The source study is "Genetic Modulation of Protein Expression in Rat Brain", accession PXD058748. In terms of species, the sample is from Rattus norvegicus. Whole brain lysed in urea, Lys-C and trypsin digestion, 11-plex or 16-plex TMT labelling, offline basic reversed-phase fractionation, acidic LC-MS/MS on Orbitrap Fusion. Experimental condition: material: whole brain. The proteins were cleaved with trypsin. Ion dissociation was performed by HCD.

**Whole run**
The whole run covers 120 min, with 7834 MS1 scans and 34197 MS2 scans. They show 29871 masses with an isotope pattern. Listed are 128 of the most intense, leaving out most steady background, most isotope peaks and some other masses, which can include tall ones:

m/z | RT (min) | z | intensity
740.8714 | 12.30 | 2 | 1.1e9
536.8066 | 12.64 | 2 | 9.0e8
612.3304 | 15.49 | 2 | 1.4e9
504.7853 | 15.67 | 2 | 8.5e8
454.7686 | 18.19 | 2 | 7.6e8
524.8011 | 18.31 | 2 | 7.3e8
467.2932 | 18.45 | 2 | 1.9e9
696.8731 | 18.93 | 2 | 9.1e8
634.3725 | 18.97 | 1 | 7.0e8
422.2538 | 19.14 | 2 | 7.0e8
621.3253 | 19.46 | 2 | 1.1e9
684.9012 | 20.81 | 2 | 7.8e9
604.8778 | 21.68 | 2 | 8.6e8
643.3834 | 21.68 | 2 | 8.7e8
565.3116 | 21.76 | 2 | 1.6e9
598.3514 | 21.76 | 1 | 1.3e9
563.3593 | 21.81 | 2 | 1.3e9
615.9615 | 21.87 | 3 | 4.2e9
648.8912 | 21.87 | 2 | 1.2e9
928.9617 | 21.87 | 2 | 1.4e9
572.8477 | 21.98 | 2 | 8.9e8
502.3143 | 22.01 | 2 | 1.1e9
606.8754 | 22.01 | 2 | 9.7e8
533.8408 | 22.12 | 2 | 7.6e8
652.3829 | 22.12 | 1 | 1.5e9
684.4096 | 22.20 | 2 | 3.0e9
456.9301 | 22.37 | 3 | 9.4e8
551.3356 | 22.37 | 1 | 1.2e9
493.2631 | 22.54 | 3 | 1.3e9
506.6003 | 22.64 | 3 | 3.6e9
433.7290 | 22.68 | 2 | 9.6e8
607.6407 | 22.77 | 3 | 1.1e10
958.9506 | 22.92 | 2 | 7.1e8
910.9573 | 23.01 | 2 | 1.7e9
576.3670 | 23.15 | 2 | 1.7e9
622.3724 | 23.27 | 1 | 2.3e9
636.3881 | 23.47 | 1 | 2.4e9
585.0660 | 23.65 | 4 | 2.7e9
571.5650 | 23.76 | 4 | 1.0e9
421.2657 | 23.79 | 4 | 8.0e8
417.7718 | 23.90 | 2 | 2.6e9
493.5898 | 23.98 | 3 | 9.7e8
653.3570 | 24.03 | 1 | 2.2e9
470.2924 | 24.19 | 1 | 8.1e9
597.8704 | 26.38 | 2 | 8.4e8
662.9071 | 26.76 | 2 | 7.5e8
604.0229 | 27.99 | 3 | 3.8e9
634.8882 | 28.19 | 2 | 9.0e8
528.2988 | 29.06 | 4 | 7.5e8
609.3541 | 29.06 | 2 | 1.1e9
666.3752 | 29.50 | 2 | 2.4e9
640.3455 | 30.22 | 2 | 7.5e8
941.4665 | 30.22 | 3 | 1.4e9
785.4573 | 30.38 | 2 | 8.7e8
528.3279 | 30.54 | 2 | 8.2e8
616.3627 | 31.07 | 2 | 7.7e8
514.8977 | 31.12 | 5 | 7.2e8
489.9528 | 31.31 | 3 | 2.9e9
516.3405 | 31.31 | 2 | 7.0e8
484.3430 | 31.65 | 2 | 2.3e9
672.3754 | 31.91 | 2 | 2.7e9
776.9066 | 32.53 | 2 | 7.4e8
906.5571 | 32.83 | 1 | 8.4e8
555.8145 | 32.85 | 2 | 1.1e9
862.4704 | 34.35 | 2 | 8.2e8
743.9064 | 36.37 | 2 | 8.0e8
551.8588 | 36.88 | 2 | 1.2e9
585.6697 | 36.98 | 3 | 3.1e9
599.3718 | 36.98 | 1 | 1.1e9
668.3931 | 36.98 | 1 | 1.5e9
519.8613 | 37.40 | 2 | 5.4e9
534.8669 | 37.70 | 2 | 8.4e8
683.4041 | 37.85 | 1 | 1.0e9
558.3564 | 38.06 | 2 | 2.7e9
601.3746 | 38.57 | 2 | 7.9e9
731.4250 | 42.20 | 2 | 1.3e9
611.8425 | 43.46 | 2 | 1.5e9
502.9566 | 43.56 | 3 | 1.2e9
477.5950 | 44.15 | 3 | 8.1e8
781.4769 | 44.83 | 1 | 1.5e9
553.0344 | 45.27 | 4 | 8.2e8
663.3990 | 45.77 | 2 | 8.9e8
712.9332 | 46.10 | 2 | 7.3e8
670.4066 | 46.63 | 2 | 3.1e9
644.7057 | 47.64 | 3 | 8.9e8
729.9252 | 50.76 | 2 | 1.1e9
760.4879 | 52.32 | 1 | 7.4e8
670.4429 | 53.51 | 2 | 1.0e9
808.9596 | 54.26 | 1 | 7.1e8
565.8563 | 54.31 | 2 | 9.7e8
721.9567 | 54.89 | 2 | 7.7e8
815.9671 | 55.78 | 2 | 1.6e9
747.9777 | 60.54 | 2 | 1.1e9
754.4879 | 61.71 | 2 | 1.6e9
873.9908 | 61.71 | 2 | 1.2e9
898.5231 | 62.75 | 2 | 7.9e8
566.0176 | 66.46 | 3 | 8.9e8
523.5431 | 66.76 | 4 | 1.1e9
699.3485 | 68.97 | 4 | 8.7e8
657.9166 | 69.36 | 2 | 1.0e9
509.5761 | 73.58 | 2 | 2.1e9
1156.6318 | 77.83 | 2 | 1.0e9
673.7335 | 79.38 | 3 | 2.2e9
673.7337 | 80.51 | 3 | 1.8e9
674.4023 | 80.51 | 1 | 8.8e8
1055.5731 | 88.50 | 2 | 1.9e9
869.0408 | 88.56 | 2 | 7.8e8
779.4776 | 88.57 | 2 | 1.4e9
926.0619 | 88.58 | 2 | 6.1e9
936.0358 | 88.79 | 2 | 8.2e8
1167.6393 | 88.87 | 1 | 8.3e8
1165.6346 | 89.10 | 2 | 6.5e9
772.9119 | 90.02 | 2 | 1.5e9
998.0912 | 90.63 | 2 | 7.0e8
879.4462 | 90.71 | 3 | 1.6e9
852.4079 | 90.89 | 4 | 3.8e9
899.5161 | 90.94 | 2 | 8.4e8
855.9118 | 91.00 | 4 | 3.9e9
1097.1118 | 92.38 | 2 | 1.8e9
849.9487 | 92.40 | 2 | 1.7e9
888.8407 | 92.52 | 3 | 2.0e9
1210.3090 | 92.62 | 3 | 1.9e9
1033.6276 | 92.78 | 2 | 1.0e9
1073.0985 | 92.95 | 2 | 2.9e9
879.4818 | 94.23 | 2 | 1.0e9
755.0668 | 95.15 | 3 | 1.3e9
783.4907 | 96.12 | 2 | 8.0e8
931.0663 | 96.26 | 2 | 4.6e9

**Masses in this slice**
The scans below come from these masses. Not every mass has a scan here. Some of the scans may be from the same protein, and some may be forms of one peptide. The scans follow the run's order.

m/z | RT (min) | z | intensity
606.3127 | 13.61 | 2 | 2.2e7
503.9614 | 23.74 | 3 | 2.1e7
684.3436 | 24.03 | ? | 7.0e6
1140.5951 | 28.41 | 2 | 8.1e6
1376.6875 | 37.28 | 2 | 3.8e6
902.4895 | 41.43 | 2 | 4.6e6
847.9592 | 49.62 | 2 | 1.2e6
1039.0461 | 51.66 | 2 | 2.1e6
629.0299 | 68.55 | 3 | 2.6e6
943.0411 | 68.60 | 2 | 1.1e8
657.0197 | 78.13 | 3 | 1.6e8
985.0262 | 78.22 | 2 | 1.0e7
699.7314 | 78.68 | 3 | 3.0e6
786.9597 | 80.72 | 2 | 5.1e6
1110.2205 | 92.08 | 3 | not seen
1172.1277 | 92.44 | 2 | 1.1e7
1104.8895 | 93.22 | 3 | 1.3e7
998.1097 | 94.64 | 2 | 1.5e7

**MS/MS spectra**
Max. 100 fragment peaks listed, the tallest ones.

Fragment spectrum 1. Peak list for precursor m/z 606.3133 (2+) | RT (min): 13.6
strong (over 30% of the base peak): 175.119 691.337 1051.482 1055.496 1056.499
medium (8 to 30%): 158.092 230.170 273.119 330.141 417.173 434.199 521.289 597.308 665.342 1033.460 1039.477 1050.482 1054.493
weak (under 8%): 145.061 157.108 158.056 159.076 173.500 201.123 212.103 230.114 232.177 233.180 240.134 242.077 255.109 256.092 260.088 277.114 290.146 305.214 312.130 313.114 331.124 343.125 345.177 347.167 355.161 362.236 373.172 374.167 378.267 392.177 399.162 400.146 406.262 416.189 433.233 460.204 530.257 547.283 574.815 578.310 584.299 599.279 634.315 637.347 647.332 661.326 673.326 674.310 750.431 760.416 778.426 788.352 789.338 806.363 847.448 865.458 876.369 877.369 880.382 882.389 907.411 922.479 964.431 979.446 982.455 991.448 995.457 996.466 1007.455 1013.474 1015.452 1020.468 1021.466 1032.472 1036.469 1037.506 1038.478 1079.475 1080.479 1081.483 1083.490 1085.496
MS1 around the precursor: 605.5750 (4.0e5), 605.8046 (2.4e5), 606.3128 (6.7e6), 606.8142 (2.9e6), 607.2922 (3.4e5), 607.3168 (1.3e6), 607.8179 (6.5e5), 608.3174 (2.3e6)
Peak annotations:
- internal GS, 145.061
- y(1)-H2O, 157.108
- y(1)-NH3, 158.092
- y(1), 175.119
- internal SI, 201.123
- internal DGS-H2O, 242.077
- internal DGS, 260.088
- y(2)-NH3, 273.119
- y(2), 290.146
- tag ion, 305.214
- y(3)-NH3, 330.141
- internal GSIS, 345.177
- y(3), 347.167
- internal DGSI, 373.172
- a(1), 378.267
- b(1), 406.262
- y(4)-H2O, 416.189
- y(4)-NH3, 417.173
- y(4), 434.199
- b(2), 521.289
- y(5)-NH3, 530.257
- y(5), 547.283
- b(3), 578.310
- p-H2O^2, 597.308
- y(6), 634.315
- a(4), 637.347
- b(4)-H2O, 647.332
- b(4), 665.342
- y(7)-H2O, 673.326
- y(7)-NH3, 674.310
- y(7), 691.337
- a(5), 750.431
- b(5)-H2O, 760.416
- b(5), 778.426
- y(8)-H2O, 788.352
- y(8)-NH3, 789.338
- y(8), 806.363
- b(6)-H2O, 847.448
- b(6), 865.458
- b(7), 922.479
- b(8), 1037.506
Peptide call: (+304.21)-TDGSISGDR
Reliability: confident

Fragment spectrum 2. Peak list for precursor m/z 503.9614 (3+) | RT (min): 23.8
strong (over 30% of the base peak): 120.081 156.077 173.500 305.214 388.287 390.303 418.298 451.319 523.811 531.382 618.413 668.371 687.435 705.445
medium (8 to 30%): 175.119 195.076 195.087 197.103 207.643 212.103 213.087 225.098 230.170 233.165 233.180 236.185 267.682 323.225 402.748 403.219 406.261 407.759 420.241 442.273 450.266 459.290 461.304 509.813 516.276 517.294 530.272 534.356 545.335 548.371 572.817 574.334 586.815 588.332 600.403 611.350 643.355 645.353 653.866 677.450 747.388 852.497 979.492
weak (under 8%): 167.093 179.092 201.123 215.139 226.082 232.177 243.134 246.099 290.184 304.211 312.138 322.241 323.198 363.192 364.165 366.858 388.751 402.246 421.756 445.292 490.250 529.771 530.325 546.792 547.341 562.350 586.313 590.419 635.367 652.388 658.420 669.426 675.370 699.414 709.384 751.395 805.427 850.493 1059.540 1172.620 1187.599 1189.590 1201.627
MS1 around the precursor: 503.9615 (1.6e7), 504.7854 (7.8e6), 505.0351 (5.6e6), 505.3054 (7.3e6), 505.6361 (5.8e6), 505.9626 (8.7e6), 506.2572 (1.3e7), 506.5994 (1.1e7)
Peak annotations:
- tag ion, 305.214
- a(1), 390.303
- y(4)^2, 403.219
- b(1), 418.298
- b(5)^2, 421.756
- b(6)^2, 450.266
- y(1), 451.319
- y(6)^2, 490.250
- b(2), 531.382
- y(7)^2, 546.792
- a(3), 590.419
- b(3)-H2O, 600.403
- y(2), 611.350
- b(3), 618.413
- y(3), 668.371
- a(4), 677.450
- b(4)-H2O, 687.435
- b(4), 705.445
- y(4), 805.427
- y(6), 979.492
Peptide call: (+304.21)-IISSHGC(+57.02)K(+304.21)
Reliability: confident

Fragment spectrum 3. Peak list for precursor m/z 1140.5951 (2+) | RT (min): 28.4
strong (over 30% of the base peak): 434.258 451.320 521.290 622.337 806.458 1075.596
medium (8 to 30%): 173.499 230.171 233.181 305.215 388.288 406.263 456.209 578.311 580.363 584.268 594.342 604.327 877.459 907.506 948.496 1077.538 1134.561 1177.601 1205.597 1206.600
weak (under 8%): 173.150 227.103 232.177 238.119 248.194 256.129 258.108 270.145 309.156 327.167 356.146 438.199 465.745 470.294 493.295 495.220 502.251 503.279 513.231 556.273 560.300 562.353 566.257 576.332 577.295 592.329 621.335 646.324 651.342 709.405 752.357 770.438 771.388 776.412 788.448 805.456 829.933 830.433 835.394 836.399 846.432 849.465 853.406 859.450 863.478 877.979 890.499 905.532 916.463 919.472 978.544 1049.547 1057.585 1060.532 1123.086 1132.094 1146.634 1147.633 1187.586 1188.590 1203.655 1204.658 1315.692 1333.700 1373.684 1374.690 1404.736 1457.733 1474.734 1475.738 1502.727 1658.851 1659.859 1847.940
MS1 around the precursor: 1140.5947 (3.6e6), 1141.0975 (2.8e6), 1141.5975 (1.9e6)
Peak annotations:
- internal PE, 227.103
- internal TPG-H2O, 238.119
- internal TPG, 256.129
- internal AEG, 258.108
- internal PAT, 270.145
- tag ion, 305.215
- internal PGTA, 327.167
- internal PEE, 356.146
- a(1), 406.263
- b(1), 434.258
- y(1), 451.320
- internal PGTAE, 456.209
- a(2), 493.295
- b(2)-H2O, 503.279
- internal PGTAEG, 513.231
- b(2), 521.290
- y(2)-H2O, 562.353
- y(2), 580.363
- a(3), 594.342
- b(3)-H2O, 604.327
- b(3), 622.337
- y(3), 709.405
- b(5), 776.412
- y(4)-H2O, 788.448
- y(4), 806.458
- y(14)^2, 829.933
- y(14)^2+i, 830.433
- a(6), 849.465
- b(6)-H2O, 859.450
- b(6), 877.459
- y(5), 907.506
- b(7), 948.496
- y(6), 978.544
- a(8), 1049.547
- y(7)-H2O, 1057.585
- y(7), 1075.596
- b(8), 1077.538
- p-NH3^2, 1132.094
- b(9), 1134.561
- y(8), 1146.634
- a(10), 1177.601
- b(10)-H2O, 1187.586
- b(10)-H2O+i, 1188.590
- y(9), 1203.655
- y(9)+i, 1204.658
- b(10), 1205.597
- b(10)+i, 1206.600
- b(12), 1373.684
- b(13), 1474.734
- y(14), 1658.851
Peptide call: (+304.21)-ESTPGTAEGAPATPEEK(+304.21)
Reliability: confident

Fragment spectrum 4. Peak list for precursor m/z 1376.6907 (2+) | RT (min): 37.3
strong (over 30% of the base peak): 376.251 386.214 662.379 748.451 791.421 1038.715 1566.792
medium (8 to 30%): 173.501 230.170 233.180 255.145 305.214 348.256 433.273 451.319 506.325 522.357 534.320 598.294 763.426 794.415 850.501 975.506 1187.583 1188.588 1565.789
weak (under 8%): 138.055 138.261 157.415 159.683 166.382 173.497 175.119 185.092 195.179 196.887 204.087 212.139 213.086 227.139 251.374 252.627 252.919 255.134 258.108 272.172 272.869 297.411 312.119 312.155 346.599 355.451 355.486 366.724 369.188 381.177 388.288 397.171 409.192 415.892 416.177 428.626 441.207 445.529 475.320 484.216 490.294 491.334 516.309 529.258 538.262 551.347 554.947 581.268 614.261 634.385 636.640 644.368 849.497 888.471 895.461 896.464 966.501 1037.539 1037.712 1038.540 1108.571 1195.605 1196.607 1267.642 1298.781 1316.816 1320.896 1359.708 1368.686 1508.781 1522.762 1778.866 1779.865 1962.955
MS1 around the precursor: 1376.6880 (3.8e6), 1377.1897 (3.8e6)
Peak annotations:
- y(1), 175.119
- internal PS, 185.092
- internal PD, 213.086
- y(2)-NH3, 255.145
- internal QE, 258.108
- y(2), 272.172
- tag ion, 305.214
- internal VPD, 312.155
- a(1), 348.256
- y(4)-NH3, 369.188
- b(1), 376.251
- y(4), 386.214
- internal PSPD, 397.171
- internal GTQE, 416.177
- b(2), 433.273
- y(5)-NH3, 484.216
- a(3), 506.325
- b(3)-H2O, 516.309
- internal PTTASA, 529.258
- b(3), 534.320
- y(6)-NH3, 581.268
- y(6), 598.294
- a(4), 634.385
- b(4)-H2O, 644.368
- b(4), 662.379
- a(5), 763.426
- b(5), 791.421
- y(8), 794.415
- b(6), 888.471
- y(9), 895.461
- y(10), 966.501
- b(7), 975.506
- y(11), 1037.539
- y(12), 1108.571
- b(9), 1187.583
- b(9)+i, 1188.588
- y(13), 1195.605
- y(17), 1565.789
Peptide call: (+304.21)-AGTQEPSPDPTTASAAATPVPDGGPR
Reliability: confident

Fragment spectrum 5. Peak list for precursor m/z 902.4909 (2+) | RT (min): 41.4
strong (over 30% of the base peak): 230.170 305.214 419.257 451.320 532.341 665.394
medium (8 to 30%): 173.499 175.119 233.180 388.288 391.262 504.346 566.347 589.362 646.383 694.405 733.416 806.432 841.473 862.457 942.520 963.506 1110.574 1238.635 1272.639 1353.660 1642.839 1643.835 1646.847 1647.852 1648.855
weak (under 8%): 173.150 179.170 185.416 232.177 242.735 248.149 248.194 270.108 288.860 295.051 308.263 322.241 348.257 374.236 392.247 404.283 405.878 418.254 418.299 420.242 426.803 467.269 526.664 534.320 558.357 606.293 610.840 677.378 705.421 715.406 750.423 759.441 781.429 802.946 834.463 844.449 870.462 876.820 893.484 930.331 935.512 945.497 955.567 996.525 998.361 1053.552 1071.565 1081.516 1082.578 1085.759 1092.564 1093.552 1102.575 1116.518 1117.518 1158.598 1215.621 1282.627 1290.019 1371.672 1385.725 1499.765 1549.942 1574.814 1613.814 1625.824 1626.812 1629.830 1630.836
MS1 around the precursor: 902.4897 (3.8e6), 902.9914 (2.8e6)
Peak annotations:
- tag ion, 305.214
- a(1), 391.262
- b(1), 419.257
- y(1), 451.320
- a(2), 504.346
- b(2), 532.341
- y(2), 566.347
- b(3), 589.362
- b(4), 646.383
- y(3)-NH3, 677.378
- y(3), 694.405
- a(5), 705.421
- b(5)-H2O, 715.406
- b(5), 733.416
- a(6), 834.463
- y(4), 841.473
- b(6)-H2O, 844.449
- b(6), 862.457
- p-H2O^2, 893.484
- a(7), 935.512
- y(5), 942.520
- b(7)-H2O, 945.497
- b(7), 963.506
- y(6)-H2O, 1053.552
- y(6), 1071.565
- a(8), 1082.578
- b(8)-H2O, 1092.564
- b(8)-NH3, 1093.552
- b(8), 1110.574
- y(7), 1158.598
- y(8), 1215.621
- b(9), 1238.635
- y(9), 1272.639
- b(10), 1353.660
- y(10), 1385.725
Peptide call: (+304.21)-NIGGSETFQDK(+304.21)
Reliability: confident

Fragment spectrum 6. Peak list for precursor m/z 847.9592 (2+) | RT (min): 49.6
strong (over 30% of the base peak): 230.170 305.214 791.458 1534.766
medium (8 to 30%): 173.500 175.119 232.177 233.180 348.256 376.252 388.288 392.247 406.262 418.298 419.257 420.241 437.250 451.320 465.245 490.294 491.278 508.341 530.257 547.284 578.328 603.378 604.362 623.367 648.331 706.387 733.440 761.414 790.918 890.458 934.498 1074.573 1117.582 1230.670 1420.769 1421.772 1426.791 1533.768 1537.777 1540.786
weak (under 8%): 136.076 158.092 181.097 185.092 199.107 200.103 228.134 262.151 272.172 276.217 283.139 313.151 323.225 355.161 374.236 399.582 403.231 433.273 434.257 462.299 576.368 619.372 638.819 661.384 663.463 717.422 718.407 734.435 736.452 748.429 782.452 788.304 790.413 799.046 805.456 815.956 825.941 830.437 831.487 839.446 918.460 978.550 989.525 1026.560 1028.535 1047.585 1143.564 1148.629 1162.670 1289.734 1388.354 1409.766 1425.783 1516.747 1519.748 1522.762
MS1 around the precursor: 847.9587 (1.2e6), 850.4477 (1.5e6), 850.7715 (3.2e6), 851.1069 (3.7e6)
Peak annotations:
- y(1)-NH3, 158.092
- y(1), 175.119
- y(2), 262.151
- tag ion, 305.214
- a(1), 437.250
- b(1), 465.245
- y(5)-NH3, 530.257
- y(5), 547.284
- b(2), 578.328
- y(6), 648.331
- b(3), 706.387
- y(7), 761.414
- b(4), 805.456
- p-NH3^2, 839.446
- y(8), 890.458
- b(5), 934.498
- y(9), 989.525
- b(6), 1047.585
- y(10), 1117.582
- b(7), 1148.629
- y(11), 1230.670
Peptide call: (+304.21)-C(+57.02)IQVEITPTSSR
Reliability: confident

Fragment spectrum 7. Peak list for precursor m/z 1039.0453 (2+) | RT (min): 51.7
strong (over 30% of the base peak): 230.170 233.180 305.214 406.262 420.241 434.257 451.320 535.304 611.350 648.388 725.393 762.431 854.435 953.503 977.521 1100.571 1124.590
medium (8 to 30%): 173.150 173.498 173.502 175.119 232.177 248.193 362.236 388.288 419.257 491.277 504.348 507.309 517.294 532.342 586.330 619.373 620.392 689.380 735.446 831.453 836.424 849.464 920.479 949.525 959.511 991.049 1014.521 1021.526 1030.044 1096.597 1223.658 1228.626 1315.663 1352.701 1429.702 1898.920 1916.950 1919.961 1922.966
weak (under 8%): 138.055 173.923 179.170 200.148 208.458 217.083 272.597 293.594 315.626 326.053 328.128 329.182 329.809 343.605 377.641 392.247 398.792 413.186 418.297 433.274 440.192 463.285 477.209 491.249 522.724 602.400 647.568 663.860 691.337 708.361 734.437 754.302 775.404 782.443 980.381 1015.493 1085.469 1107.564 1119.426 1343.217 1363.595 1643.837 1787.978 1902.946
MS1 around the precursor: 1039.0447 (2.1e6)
Peak annotations:
- tag ion, 305.214
- internal TLN, 329.182
- a(1), 406.262
- b(1), 434.257
- y(1), 451.320
- internal NSQF, 477.209
- a(2), 507.309
- b(2)-H2O, 517.294
- b(2), 535.304
- y(2), 611.350
- a(3), 620.392
- b(3), 648.388
- y(3)-NH3, 708.361
- y(3), 725.393
- a(4), 734.437
- b(4), 762.431
- b(5)-H2O, 831.453
- y(4)-H2O, 836.424
- b(5), 849.464
- y(4), 854.435
- a(6), 949.525
- y(5), 953.503
- b(6)-H2O, 959.511
- b(6), 977.521
- p-H2O^2, 1030.044
- a(7), 1096.597
- y(6), 1100.571
- b(7)-NH3, 1107.564
- b(7), 1124.590
- b(8), 1223.658
- y(7), 1228.626
- y(8), 1315.663
- b(9), 1352.701
- y(9), 1429.702
- y(11), 1643.837
Peptide call: (+304.21)-ETLNSQFVENC(+57.02)K(+304.21)
Reliability: confident

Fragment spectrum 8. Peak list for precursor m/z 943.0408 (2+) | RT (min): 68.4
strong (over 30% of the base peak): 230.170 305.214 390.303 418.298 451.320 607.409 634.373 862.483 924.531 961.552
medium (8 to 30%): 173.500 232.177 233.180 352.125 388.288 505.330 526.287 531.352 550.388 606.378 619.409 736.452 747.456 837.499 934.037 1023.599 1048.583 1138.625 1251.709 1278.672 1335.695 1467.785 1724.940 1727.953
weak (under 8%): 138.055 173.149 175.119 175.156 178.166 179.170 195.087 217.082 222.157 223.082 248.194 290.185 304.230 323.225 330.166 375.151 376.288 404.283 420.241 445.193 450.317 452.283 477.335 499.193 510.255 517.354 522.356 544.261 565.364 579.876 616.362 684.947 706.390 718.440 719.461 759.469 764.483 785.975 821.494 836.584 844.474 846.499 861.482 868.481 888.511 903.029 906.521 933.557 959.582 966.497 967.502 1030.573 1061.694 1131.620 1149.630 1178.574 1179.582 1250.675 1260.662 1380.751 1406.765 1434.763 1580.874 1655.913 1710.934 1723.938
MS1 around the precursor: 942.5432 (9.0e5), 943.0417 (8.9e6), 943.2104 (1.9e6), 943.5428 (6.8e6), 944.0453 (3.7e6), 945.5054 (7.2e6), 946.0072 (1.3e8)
Peak annotations:
- internal SE, 217.082
- tag ion, 305.214
- internal SEI, 330.166
- internal STEG, 375.151
- a(1), 390.303
- b(1), 418.298
- internal SEID, 445.193
- y(1), 451.320
- a(2), 477.335
- b(2), 505.330
- y(2), 550.388
- a(3), 606.378
- y(3), 607.409
- b(3)-H2O, 616.362
- b(3), 634.373
- y(4)-H2O, 718.440
- a(4), 719.461
- y(4), 736.452
- b(4), 747.456
- y(5), 837.499
- b(5)-H2O, 844.474
- b(5), 862.483
- y(6)-H2O, 906.521
- y(6), 924.531
- a(6), 933.557
- p-H2O^2, 934.037
- b(6), 961.552
- y(7), 1023.599
- b(7)-H2O, 1030.573
- b(7), 1048.583
- b(8)-H2O, 1131.620
- y(8), 1138.625
- b(8), 1149.630
- a(9), 1250.675
- y(9), 1251.709
- b(9)-H2O, 1260.662
- b(9), 1278.672
- b(10), 1335.695
- y(10), 1380.751
- a(11), 1406.765
- b(11), 1434.763
- y(11), 1467.785
Peptide call: (+304.21)-LSEIDVSTEGVK(+304.21)
Reliability: confident

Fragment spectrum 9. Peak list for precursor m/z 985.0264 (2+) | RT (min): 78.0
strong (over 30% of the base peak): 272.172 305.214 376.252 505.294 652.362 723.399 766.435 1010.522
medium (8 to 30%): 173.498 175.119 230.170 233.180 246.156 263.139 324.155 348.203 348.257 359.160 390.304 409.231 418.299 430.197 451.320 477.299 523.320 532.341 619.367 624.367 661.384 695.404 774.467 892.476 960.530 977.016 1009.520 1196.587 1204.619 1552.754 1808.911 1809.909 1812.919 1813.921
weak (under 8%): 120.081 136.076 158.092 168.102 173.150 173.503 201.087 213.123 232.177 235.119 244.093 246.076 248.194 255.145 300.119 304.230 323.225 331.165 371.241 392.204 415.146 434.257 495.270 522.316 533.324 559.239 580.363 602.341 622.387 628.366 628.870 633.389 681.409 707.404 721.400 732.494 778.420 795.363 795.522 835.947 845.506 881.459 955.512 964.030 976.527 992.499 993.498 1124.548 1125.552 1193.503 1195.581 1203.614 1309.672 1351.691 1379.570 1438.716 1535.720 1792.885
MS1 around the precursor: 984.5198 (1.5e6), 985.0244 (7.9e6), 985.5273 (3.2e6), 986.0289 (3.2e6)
Peak annotations:
- immonium F, 120.081
- y(1)-NH3, 158.092
- y(1), 175.119
- y(2)-NH3, 255.145
- y(2), 272.172
- tag ion, 305.214
- internal PLH, 348.203
- a(1), 390.304
- y(3)-NH3, 392.204
- y(3), 409.231
- b(1), 418.299
- internal FPLH, 495.270
- y(4), 522.316
- b(2), 532.341
- y(5)-NH3, 602.341
- y(5), 619.367
- a(3), 633.389
- b(3), 661.384
- y(6), 766.435
- b(4), 774.467
- b(5), 845.506
- y(7), 881.459
- b(6), 960.530
- y(8)-NH3, 992.499
- y(8)-NH3+i, 993.498
- y(8), 1009.520
- y(9), 1124.548
- y(9)+i, 1125.552
- y(10), 1195.581
- b(8), 1203.614
Peptide call: (+304.21)-LNELADQDFPLHPR
Reliability: confident

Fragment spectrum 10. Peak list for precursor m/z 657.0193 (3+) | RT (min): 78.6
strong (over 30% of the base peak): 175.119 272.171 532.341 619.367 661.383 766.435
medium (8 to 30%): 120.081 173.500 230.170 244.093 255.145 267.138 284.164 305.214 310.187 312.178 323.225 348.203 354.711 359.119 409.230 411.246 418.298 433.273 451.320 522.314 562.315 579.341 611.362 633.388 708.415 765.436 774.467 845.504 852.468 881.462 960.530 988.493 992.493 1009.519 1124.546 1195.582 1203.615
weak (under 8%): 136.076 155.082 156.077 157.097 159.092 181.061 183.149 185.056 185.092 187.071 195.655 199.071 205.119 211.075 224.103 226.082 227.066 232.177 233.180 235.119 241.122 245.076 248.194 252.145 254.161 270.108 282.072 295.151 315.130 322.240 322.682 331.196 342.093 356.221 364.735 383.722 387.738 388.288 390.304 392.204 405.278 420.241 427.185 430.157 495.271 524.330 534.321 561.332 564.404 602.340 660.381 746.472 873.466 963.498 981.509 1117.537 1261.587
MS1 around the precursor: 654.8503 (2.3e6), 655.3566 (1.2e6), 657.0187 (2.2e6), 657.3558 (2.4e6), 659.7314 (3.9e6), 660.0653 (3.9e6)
Same neutral mass as scan 9, in a different charge state. Recurring here: that scan's y(3), y(4), y(5), y(6), y(7), y(8), y(9) and y(10).
Peak annotations:
- immonium F, 120.081
- y(1), 175.119
- internal AD, 187.071
- y(3)^2, 205.119
- internal NE-H2O, 226.082
- internal HP, 235.119
- internal NE, 244.093
- y(2)-H2O, 254.161
- y(2)-NH3, 255.145
- y(2), 272.171
- tag ion, 305.214
- y(5)^2, 310.187
- internal ADQ, 315.130
- internal PLH, 348.203
- internal DQD, 359.119
- y(6)^2, 383.722
- a(1), 390.304
- y(3)-NH3, 392.204
- y(3), 409.230
- b(1), 418.298
- internal ADQD, 430.157
- internal FPLH, 495.271
- y(4), 522.314
- b(2), 532.341
- y(5)-NH3, 602.340
- y(5), 619.367
- a(3), 633.388
- b(3), 661.383
- a(4), 746.472
- y(6), 766.435
- b(4), 774.467
- b(5), 845.504
- y(7), 881.462
- b(6), 960.530
- y(8)-NH3, 992.493
- y(8), 1009.519
- y(9), 1124.546
- y(10), 1195.582
- b(8), 1203.615
Peptide call: (+304.21)-LNELADQDFPLHPR
Reliability: confident

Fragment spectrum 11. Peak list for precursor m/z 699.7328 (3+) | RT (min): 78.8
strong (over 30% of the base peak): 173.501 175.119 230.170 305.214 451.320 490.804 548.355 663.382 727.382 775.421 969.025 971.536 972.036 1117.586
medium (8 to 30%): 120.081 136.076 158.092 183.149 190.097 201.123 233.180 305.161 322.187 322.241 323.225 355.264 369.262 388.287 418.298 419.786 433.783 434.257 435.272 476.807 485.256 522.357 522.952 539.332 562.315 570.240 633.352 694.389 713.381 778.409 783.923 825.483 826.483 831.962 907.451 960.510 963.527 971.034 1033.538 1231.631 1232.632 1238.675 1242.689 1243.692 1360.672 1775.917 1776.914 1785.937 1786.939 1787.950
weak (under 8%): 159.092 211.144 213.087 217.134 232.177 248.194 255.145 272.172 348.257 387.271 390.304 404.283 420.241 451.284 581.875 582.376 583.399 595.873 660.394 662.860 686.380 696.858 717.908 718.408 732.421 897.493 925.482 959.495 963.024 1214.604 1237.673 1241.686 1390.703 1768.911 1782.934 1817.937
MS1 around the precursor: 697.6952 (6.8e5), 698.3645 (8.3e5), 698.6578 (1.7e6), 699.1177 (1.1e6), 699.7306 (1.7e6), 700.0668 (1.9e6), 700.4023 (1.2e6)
Peak annotations:
- immonium F, 120.081
- y(1)-NH3, 158.092
- y(1), 175.119
- y(2)-NH3, 305.161
- tag ion, 305.214
- y(2), 322.187
- b(1)^2, 369.262
- b(2)^2, 433.783
- y(3), 435.272
- b(3)^2, 490.804
- b(4)^2, 539.332
- y(4), 548.355
- internal PIEDD, 570.240
- b(5)^2, 595.873
- b(6)^2, 660.394
- y(5), 663.382
- b(7)^2, 717.908
- b(7)^2+i, 718.408
- b(8)^2, 775.421
- y(6), 778.409
- b(9)^2, 831.962
- y(7), 907.451
- y(9), 1117.586
- y(10)-NH3, 1214.604
- y(10), 1231.631
- y(10)+i, 1232.632
- y(11), 1360.672
Peptide call: (+304.21)-K(+304.21)ENPIEDDLIFR
Reliability: confident

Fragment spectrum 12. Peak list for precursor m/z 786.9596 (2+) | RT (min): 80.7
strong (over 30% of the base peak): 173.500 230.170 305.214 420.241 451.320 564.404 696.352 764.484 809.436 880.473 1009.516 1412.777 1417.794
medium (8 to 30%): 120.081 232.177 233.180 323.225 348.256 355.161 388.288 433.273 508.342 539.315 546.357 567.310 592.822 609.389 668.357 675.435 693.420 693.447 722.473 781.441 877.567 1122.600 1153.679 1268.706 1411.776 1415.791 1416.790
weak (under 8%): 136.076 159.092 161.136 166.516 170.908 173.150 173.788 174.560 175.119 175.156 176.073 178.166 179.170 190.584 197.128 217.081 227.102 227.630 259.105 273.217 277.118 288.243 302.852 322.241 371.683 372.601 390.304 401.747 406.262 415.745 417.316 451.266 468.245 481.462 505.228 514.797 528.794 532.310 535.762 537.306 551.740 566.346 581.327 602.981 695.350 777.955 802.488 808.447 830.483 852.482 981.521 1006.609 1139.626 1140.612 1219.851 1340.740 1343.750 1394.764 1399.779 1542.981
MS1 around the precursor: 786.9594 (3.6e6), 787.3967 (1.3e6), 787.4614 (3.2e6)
Peak annotations:
- immonium F, 120.081
- internal FE-H2O, 259.105
- internal FE, 277.118
- tag ion, 305.214
- b(1), 420.241
- y(1), 451.320
- a(2), 539.315
- y(2), 564.404
- b(2), 567.310
- a(3), 668.357
- y(3)-H2O, 675.435
- y(3), 693.447
- b(3), 696.352
- y(4), 764.484
- p-H2O^2, 777.955
- a(4), 781.441
- b(4), 809.436
- a(5), 852.482
- y(5), 877.567
- b(5), 880.473
- a(6), 981.521
- y(6), 1006.609
- b(6), 1009.516
- b(7), 1122.600
- y(7), 1153.679
Peptide call: (+304.21)-DFEIAELK(+304.21)
Reliability: confident

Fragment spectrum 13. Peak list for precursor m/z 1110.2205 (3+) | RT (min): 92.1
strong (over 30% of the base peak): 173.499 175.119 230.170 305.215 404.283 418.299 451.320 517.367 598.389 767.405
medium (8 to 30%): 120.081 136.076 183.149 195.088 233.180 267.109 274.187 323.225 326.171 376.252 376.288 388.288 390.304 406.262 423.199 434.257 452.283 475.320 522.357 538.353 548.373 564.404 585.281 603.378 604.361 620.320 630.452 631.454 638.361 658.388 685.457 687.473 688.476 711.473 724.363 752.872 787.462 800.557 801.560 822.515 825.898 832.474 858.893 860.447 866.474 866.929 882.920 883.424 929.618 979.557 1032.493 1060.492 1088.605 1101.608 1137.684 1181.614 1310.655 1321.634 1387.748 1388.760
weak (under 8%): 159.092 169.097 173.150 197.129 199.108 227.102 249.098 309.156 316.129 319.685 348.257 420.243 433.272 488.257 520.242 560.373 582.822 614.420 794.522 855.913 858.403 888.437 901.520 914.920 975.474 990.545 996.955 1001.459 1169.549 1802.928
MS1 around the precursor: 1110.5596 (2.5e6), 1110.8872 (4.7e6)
Peak annotations:
- immonium F, 120.081
- immonium Y, 136.076
- tag ion, 305.215
- internal PLD, 326.171
- a(1), 376.288
- b(1), 404.283
- y(1), 451.320
- y(2), 598.389
- b(3), 614.420
- b(4), 685.457
- y(3), 711.473
- a(5), 794.522
- b(5), 822.515
- b(14)^2, 914.920
- y(7), 1137.684
Peptide call: (+304.21)-VPLAHPEDM(+15.99)DSSDNYAEPLDTIFK(+304.21)
Reliability: probable
Probable co-eluting peptide: (+304.21)-LGELDGEITSTLVVQQGR (2+), giving y(1) 175.119, b(2) 475.320, y(4) 488.257, b(3) 604.361, b(5) 832.474, y(10) 1088.605, y(13) 1387.748

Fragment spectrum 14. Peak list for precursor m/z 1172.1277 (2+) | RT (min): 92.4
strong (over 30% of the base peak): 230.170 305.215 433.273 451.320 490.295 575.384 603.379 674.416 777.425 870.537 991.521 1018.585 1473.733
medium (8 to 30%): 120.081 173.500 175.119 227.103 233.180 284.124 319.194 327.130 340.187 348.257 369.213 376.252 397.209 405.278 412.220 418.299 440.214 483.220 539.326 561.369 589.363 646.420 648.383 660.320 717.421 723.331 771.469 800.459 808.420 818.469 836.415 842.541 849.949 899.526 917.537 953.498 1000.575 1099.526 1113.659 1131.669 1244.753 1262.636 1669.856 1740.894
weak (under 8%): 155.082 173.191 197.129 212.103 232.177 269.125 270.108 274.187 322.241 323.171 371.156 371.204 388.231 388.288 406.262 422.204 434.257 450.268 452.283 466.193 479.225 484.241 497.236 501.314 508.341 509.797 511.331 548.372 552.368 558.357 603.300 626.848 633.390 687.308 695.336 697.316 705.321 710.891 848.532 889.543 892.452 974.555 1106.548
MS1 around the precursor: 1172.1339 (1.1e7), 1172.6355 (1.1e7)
Peak annotations:
- immonium F, 120.081
- y(1), 175.119
- internal PV, 197.129
- internal PN, 212.103
- internal PNG, 269.125
- y(2), 274.187
- tag ion, 305.215
- y(3)-NH3, 371.204
- y(3), 388.231
- a(1), 405.278
- b(1), 433.273
- internal PNGVD, 483.220
- b(2), 490.295
- y(4), 501.314
- a(3), 575.384
- b(3), 603.379
- a(4), 646.420
- y(5), 648.383
- b(4), 674.416
- b(5), 771.469
- y(6), 777.425
- a(6), 842.541
- b(6), 870.537
- y(7), 892.452
- y(8), 991.521
- y(9), 1106.548
- y(11), 1262.636
- y(13), 1473.733
- y(15), 1669.856
- y(16), 1740.894
Peptide call: (+304.21)-QGLAPVPNGVDVDEFINVR
Reliability: probable

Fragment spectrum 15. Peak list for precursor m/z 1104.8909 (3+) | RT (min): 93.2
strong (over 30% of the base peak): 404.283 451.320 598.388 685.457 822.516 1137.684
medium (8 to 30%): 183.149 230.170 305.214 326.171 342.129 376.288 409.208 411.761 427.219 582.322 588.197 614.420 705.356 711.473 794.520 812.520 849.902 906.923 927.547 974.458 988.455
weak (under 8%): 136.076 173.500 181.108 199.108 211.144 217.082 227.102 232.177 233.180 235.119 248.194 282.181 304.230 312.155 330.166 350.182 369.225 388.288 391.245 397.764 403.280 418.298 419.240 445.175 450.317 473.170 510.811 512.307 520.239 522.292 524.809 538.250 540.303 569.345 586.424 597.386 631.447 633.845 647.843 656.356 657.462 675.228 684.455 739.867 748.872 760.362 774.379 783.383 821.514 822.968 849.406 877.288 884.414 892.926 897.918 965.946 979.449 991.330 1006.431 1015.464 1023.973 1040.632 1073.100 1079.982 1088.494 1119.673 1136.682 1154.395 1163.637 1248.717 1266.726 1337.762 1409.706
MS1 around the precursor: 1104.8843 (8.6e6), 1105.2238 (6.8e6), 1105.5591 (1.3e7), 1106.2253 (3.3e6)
Relative to scan 13, this peptide measures about 15.99 Da lighter. Recurring here: scan 13's b(1), b(3), b(4), b(5), y(1), y(2), y(3) and y(7). Shifted by that mass, divided by the ion's charge: that scan's b(14)^2 to 906.923.
Peak annotations:
- immonium Y, 136.076
- internal PL-CO, 183.149
- internal PE-CO, 199.108
- internal PL, 211.144
- internal DT, 217.082
- internal PE, 227.102
- internal HP, 235.119
- internal PLA, 282.181
- tag ion, 305.214
- internal LDT-H2O, 312.155
- internal PLD, 326.171
- internal LDT, 330.166
- internal PED, 342.129
- a(1), 376.288
- b(1), 404.283
- b(5)^2, 411.761
- internal PLAH, 419.240
- internal PLDT, 427.219
- y(1), 451.320
- internal PEDM, 473.170
- y(6)-NH3^2, 512.307
- b(7)^2, 524.809
- internal PLDTI, 540.303
- y(7)^2, 569.345
- b(8)^2, 582.322
- a(3), 586.424
- internal PEDMD, 588.197
- y(2), 598.388
- b(3), 614.420
- b(9)^2, 647.843
- a(4), 657.462
- internal PEDMDS, 675.228
- b(4), 685.457
- b(10)^2, 705.356
- y(3), 711.473
- b(11)-H2O^2, 739.867
- b(11)^2, 748.872
- b(12)-H2O^2, 783.383
- a(5), 794.520
- y(4), 812.520
- b(5), 822.516
- b(13)^2, 849.902
- b(14)-H2O^2, 897.918
- b(14)^2, 906.923
- y(5), 927.547
- b(15)-H2O^2, 979.449
- b(15)^2, 988.455
- b(16)-NH3^2, 1015.464
- b(16)^2, 1023.973
- y(6), 1040.632
- b(17)-NH3^2, 1079.982
- b(17)^2, 1088.494
- y(7)-H2O, 1119.673
- y(7), 1137.684
- b(8), 1163.637
- y(8)-H2O, 1248.717
- y(8), 1266.726
- y(9), 1337.762
- b(10), 1409.706
Peptide call: (+304.21)-VPLAHPEDMDSSDNYAEPLDTIFK(+304.21)
Reliability: confident

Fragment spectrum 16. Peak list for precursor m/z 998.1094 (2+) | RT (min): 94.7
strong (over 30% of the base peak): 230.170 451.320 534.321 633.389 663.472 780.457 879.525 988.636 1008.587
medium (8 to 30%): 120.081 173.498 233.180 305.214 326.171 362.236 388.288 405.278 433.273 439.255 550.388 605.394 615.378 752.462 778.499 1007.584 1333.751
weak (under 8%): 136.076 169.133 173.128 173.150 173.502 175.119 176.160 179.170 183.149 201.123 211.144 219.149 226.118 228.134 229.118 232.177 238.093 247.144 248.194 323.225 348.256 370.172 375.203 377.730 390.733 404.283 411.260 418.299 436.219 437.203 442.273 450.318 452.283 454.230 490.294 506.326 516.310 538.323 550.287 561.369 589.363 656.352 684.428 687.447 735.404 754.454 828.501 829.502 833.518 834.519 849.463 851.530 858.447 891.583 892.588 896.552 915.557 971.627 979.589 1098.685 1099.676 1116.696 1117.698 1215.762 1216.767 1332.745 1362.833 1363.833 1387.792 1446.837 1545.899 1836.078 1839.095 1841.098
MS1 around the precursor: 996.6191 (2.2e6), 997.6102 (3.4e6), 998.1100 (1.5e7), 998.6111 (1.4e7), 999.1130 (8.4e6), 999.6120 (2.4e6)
Peak annotations:
- immonium F, 120.081
- internal TV-CO, 173.128
- internal PL-CO, 183.149
- internal TV, 201.123
- internal PL, 211.144
- internal VF-CO, 219.149
- internal QP, 226.118
- internal VQ, 228.134
- internal LD, 229.118
- internal VF, 247.144
- tag ion, 305.214
- internal PLD, 326.171
- b(1), 362.236
- internal FVQ, 375.203
- a(2), 405.278
- b(2), 433.273
- internal PLDL, 439.255
- y(1), 451.320
- internal QPLD, 454.230
- a(3), 506.326
- b(3)-H2O, 516.310
- b(3), 534.321
- internal PLDLV, 538.323
- y(2), 550.388
- a(4), 605.394
- b(4)-H2O, 615.378
- b(4), 633.389
- y(3), 663.472
- a(5), 752.462
- y(4), 778.499
- b(5), 780.457
- a(6), 851.530
- b(6), 879.525
- y(5), 891.583
- y(5)+i, 892.588
- a(7), 979.589
- y(6), 988.636
- b(7), 1007.584
- b(7)+i, 1008.587
- y(7)-H2O, 1098.685
- y(7)-NH3, 1099.676
- y(7), 1116.696
- y(8), 1215.762
- y(8)+i, 1216.767
- b(10), 1332.745
- y(9), 1362.833
Peptide call: (+304.21)-GATVFVQPLDLVK(+304.21)
Reliability: confident

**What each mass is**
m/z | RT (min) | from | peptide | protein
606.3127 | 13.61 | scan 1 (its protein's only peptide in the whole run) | (+304.21)-TDGSISGDR | Fxr2 (rests on one peptide)
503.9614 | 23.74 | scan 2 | (+304.21)-IISSHGC(+57.02)K(+304.21) | Atp1a2
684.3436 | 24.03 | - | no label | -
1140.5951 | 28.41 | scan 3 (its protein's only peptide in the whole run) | (+304.21)-ESTPGTAEGAPATPEEK(+304.21) | Smpx (rests on one peptide)
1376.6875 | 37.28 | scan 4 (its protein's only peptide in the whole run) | (+304.21)-AGTQEPSPDPTTASAAATPVPDGGPR | Wnk2 (rests on one peptide)
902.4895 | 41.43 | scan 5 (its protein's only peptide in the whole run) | (+304.21)-NIGGSETFQDK(+304.21) | Arel1 (rests on one peptide)
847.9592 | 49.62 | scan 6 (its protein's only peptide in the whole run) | (+304.21)-C(+57.02)IQVEITPTSSR | Hycc1 (rests on one peptide)
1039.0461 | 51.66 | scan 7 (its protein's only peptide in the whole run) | (+304.21)-ETLNSQFVENC(+57.02)K(+304.21) | Mul1 (rests on one peptide)
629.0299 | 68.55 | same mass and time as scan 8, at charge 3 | (+304.21)-LSEIDVSTEGVK(+304.21) | Efhd2
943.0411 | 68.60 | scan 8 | (+304.21)-LSEIDVSTEGVK(+304.21) | Efhd2
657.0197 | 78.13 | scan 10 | (+304.21)-LNELADQDFPLHPR | Trim2
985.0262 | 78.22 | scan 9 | (+304.21)-LNELADQDFPLHPR | Trim2
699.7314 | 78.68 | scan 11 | (+304.21)-K(+304.21)ENPIEDDLIFR | Trim2
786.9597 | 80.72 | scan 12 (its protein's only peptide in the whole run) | (+304.21)-DFEIAELK(+304.21) | Similar to thyroid hormone receptor interactor 11 (A6JEJ2) (rests on one peptide)
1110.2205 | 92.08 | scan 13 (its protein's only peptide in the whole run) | (+304.21)-VPLAHPEDM(+15.99)DSSDNYAEPLDTIFK(+304.21) | Arhgap5 (rests on one peptide)
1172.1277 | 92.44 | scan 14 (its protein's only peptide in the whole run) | (+304.21)-QGLAPVPNGVDVDEFINVR | Cdh8 (rests on one peptide)
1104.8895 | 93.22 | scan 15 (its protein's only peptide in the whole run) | (+304.21)-VPLAHPEDMDSSDNYAEPLDTIFK(+304.21) | Arhgap5 (rests on one peptide)
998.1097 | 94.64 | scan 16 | (+304.21)-GATVFVQPLDLVK(+304.21) | Slc25a11

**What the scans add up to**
- Scans 9, 10 and 11: 2 peptides of Tripartite motif-containing protein 2 (Trim2, D3ZQG6). These scans cover residues 281-294 and 464-475 of its 744 residues.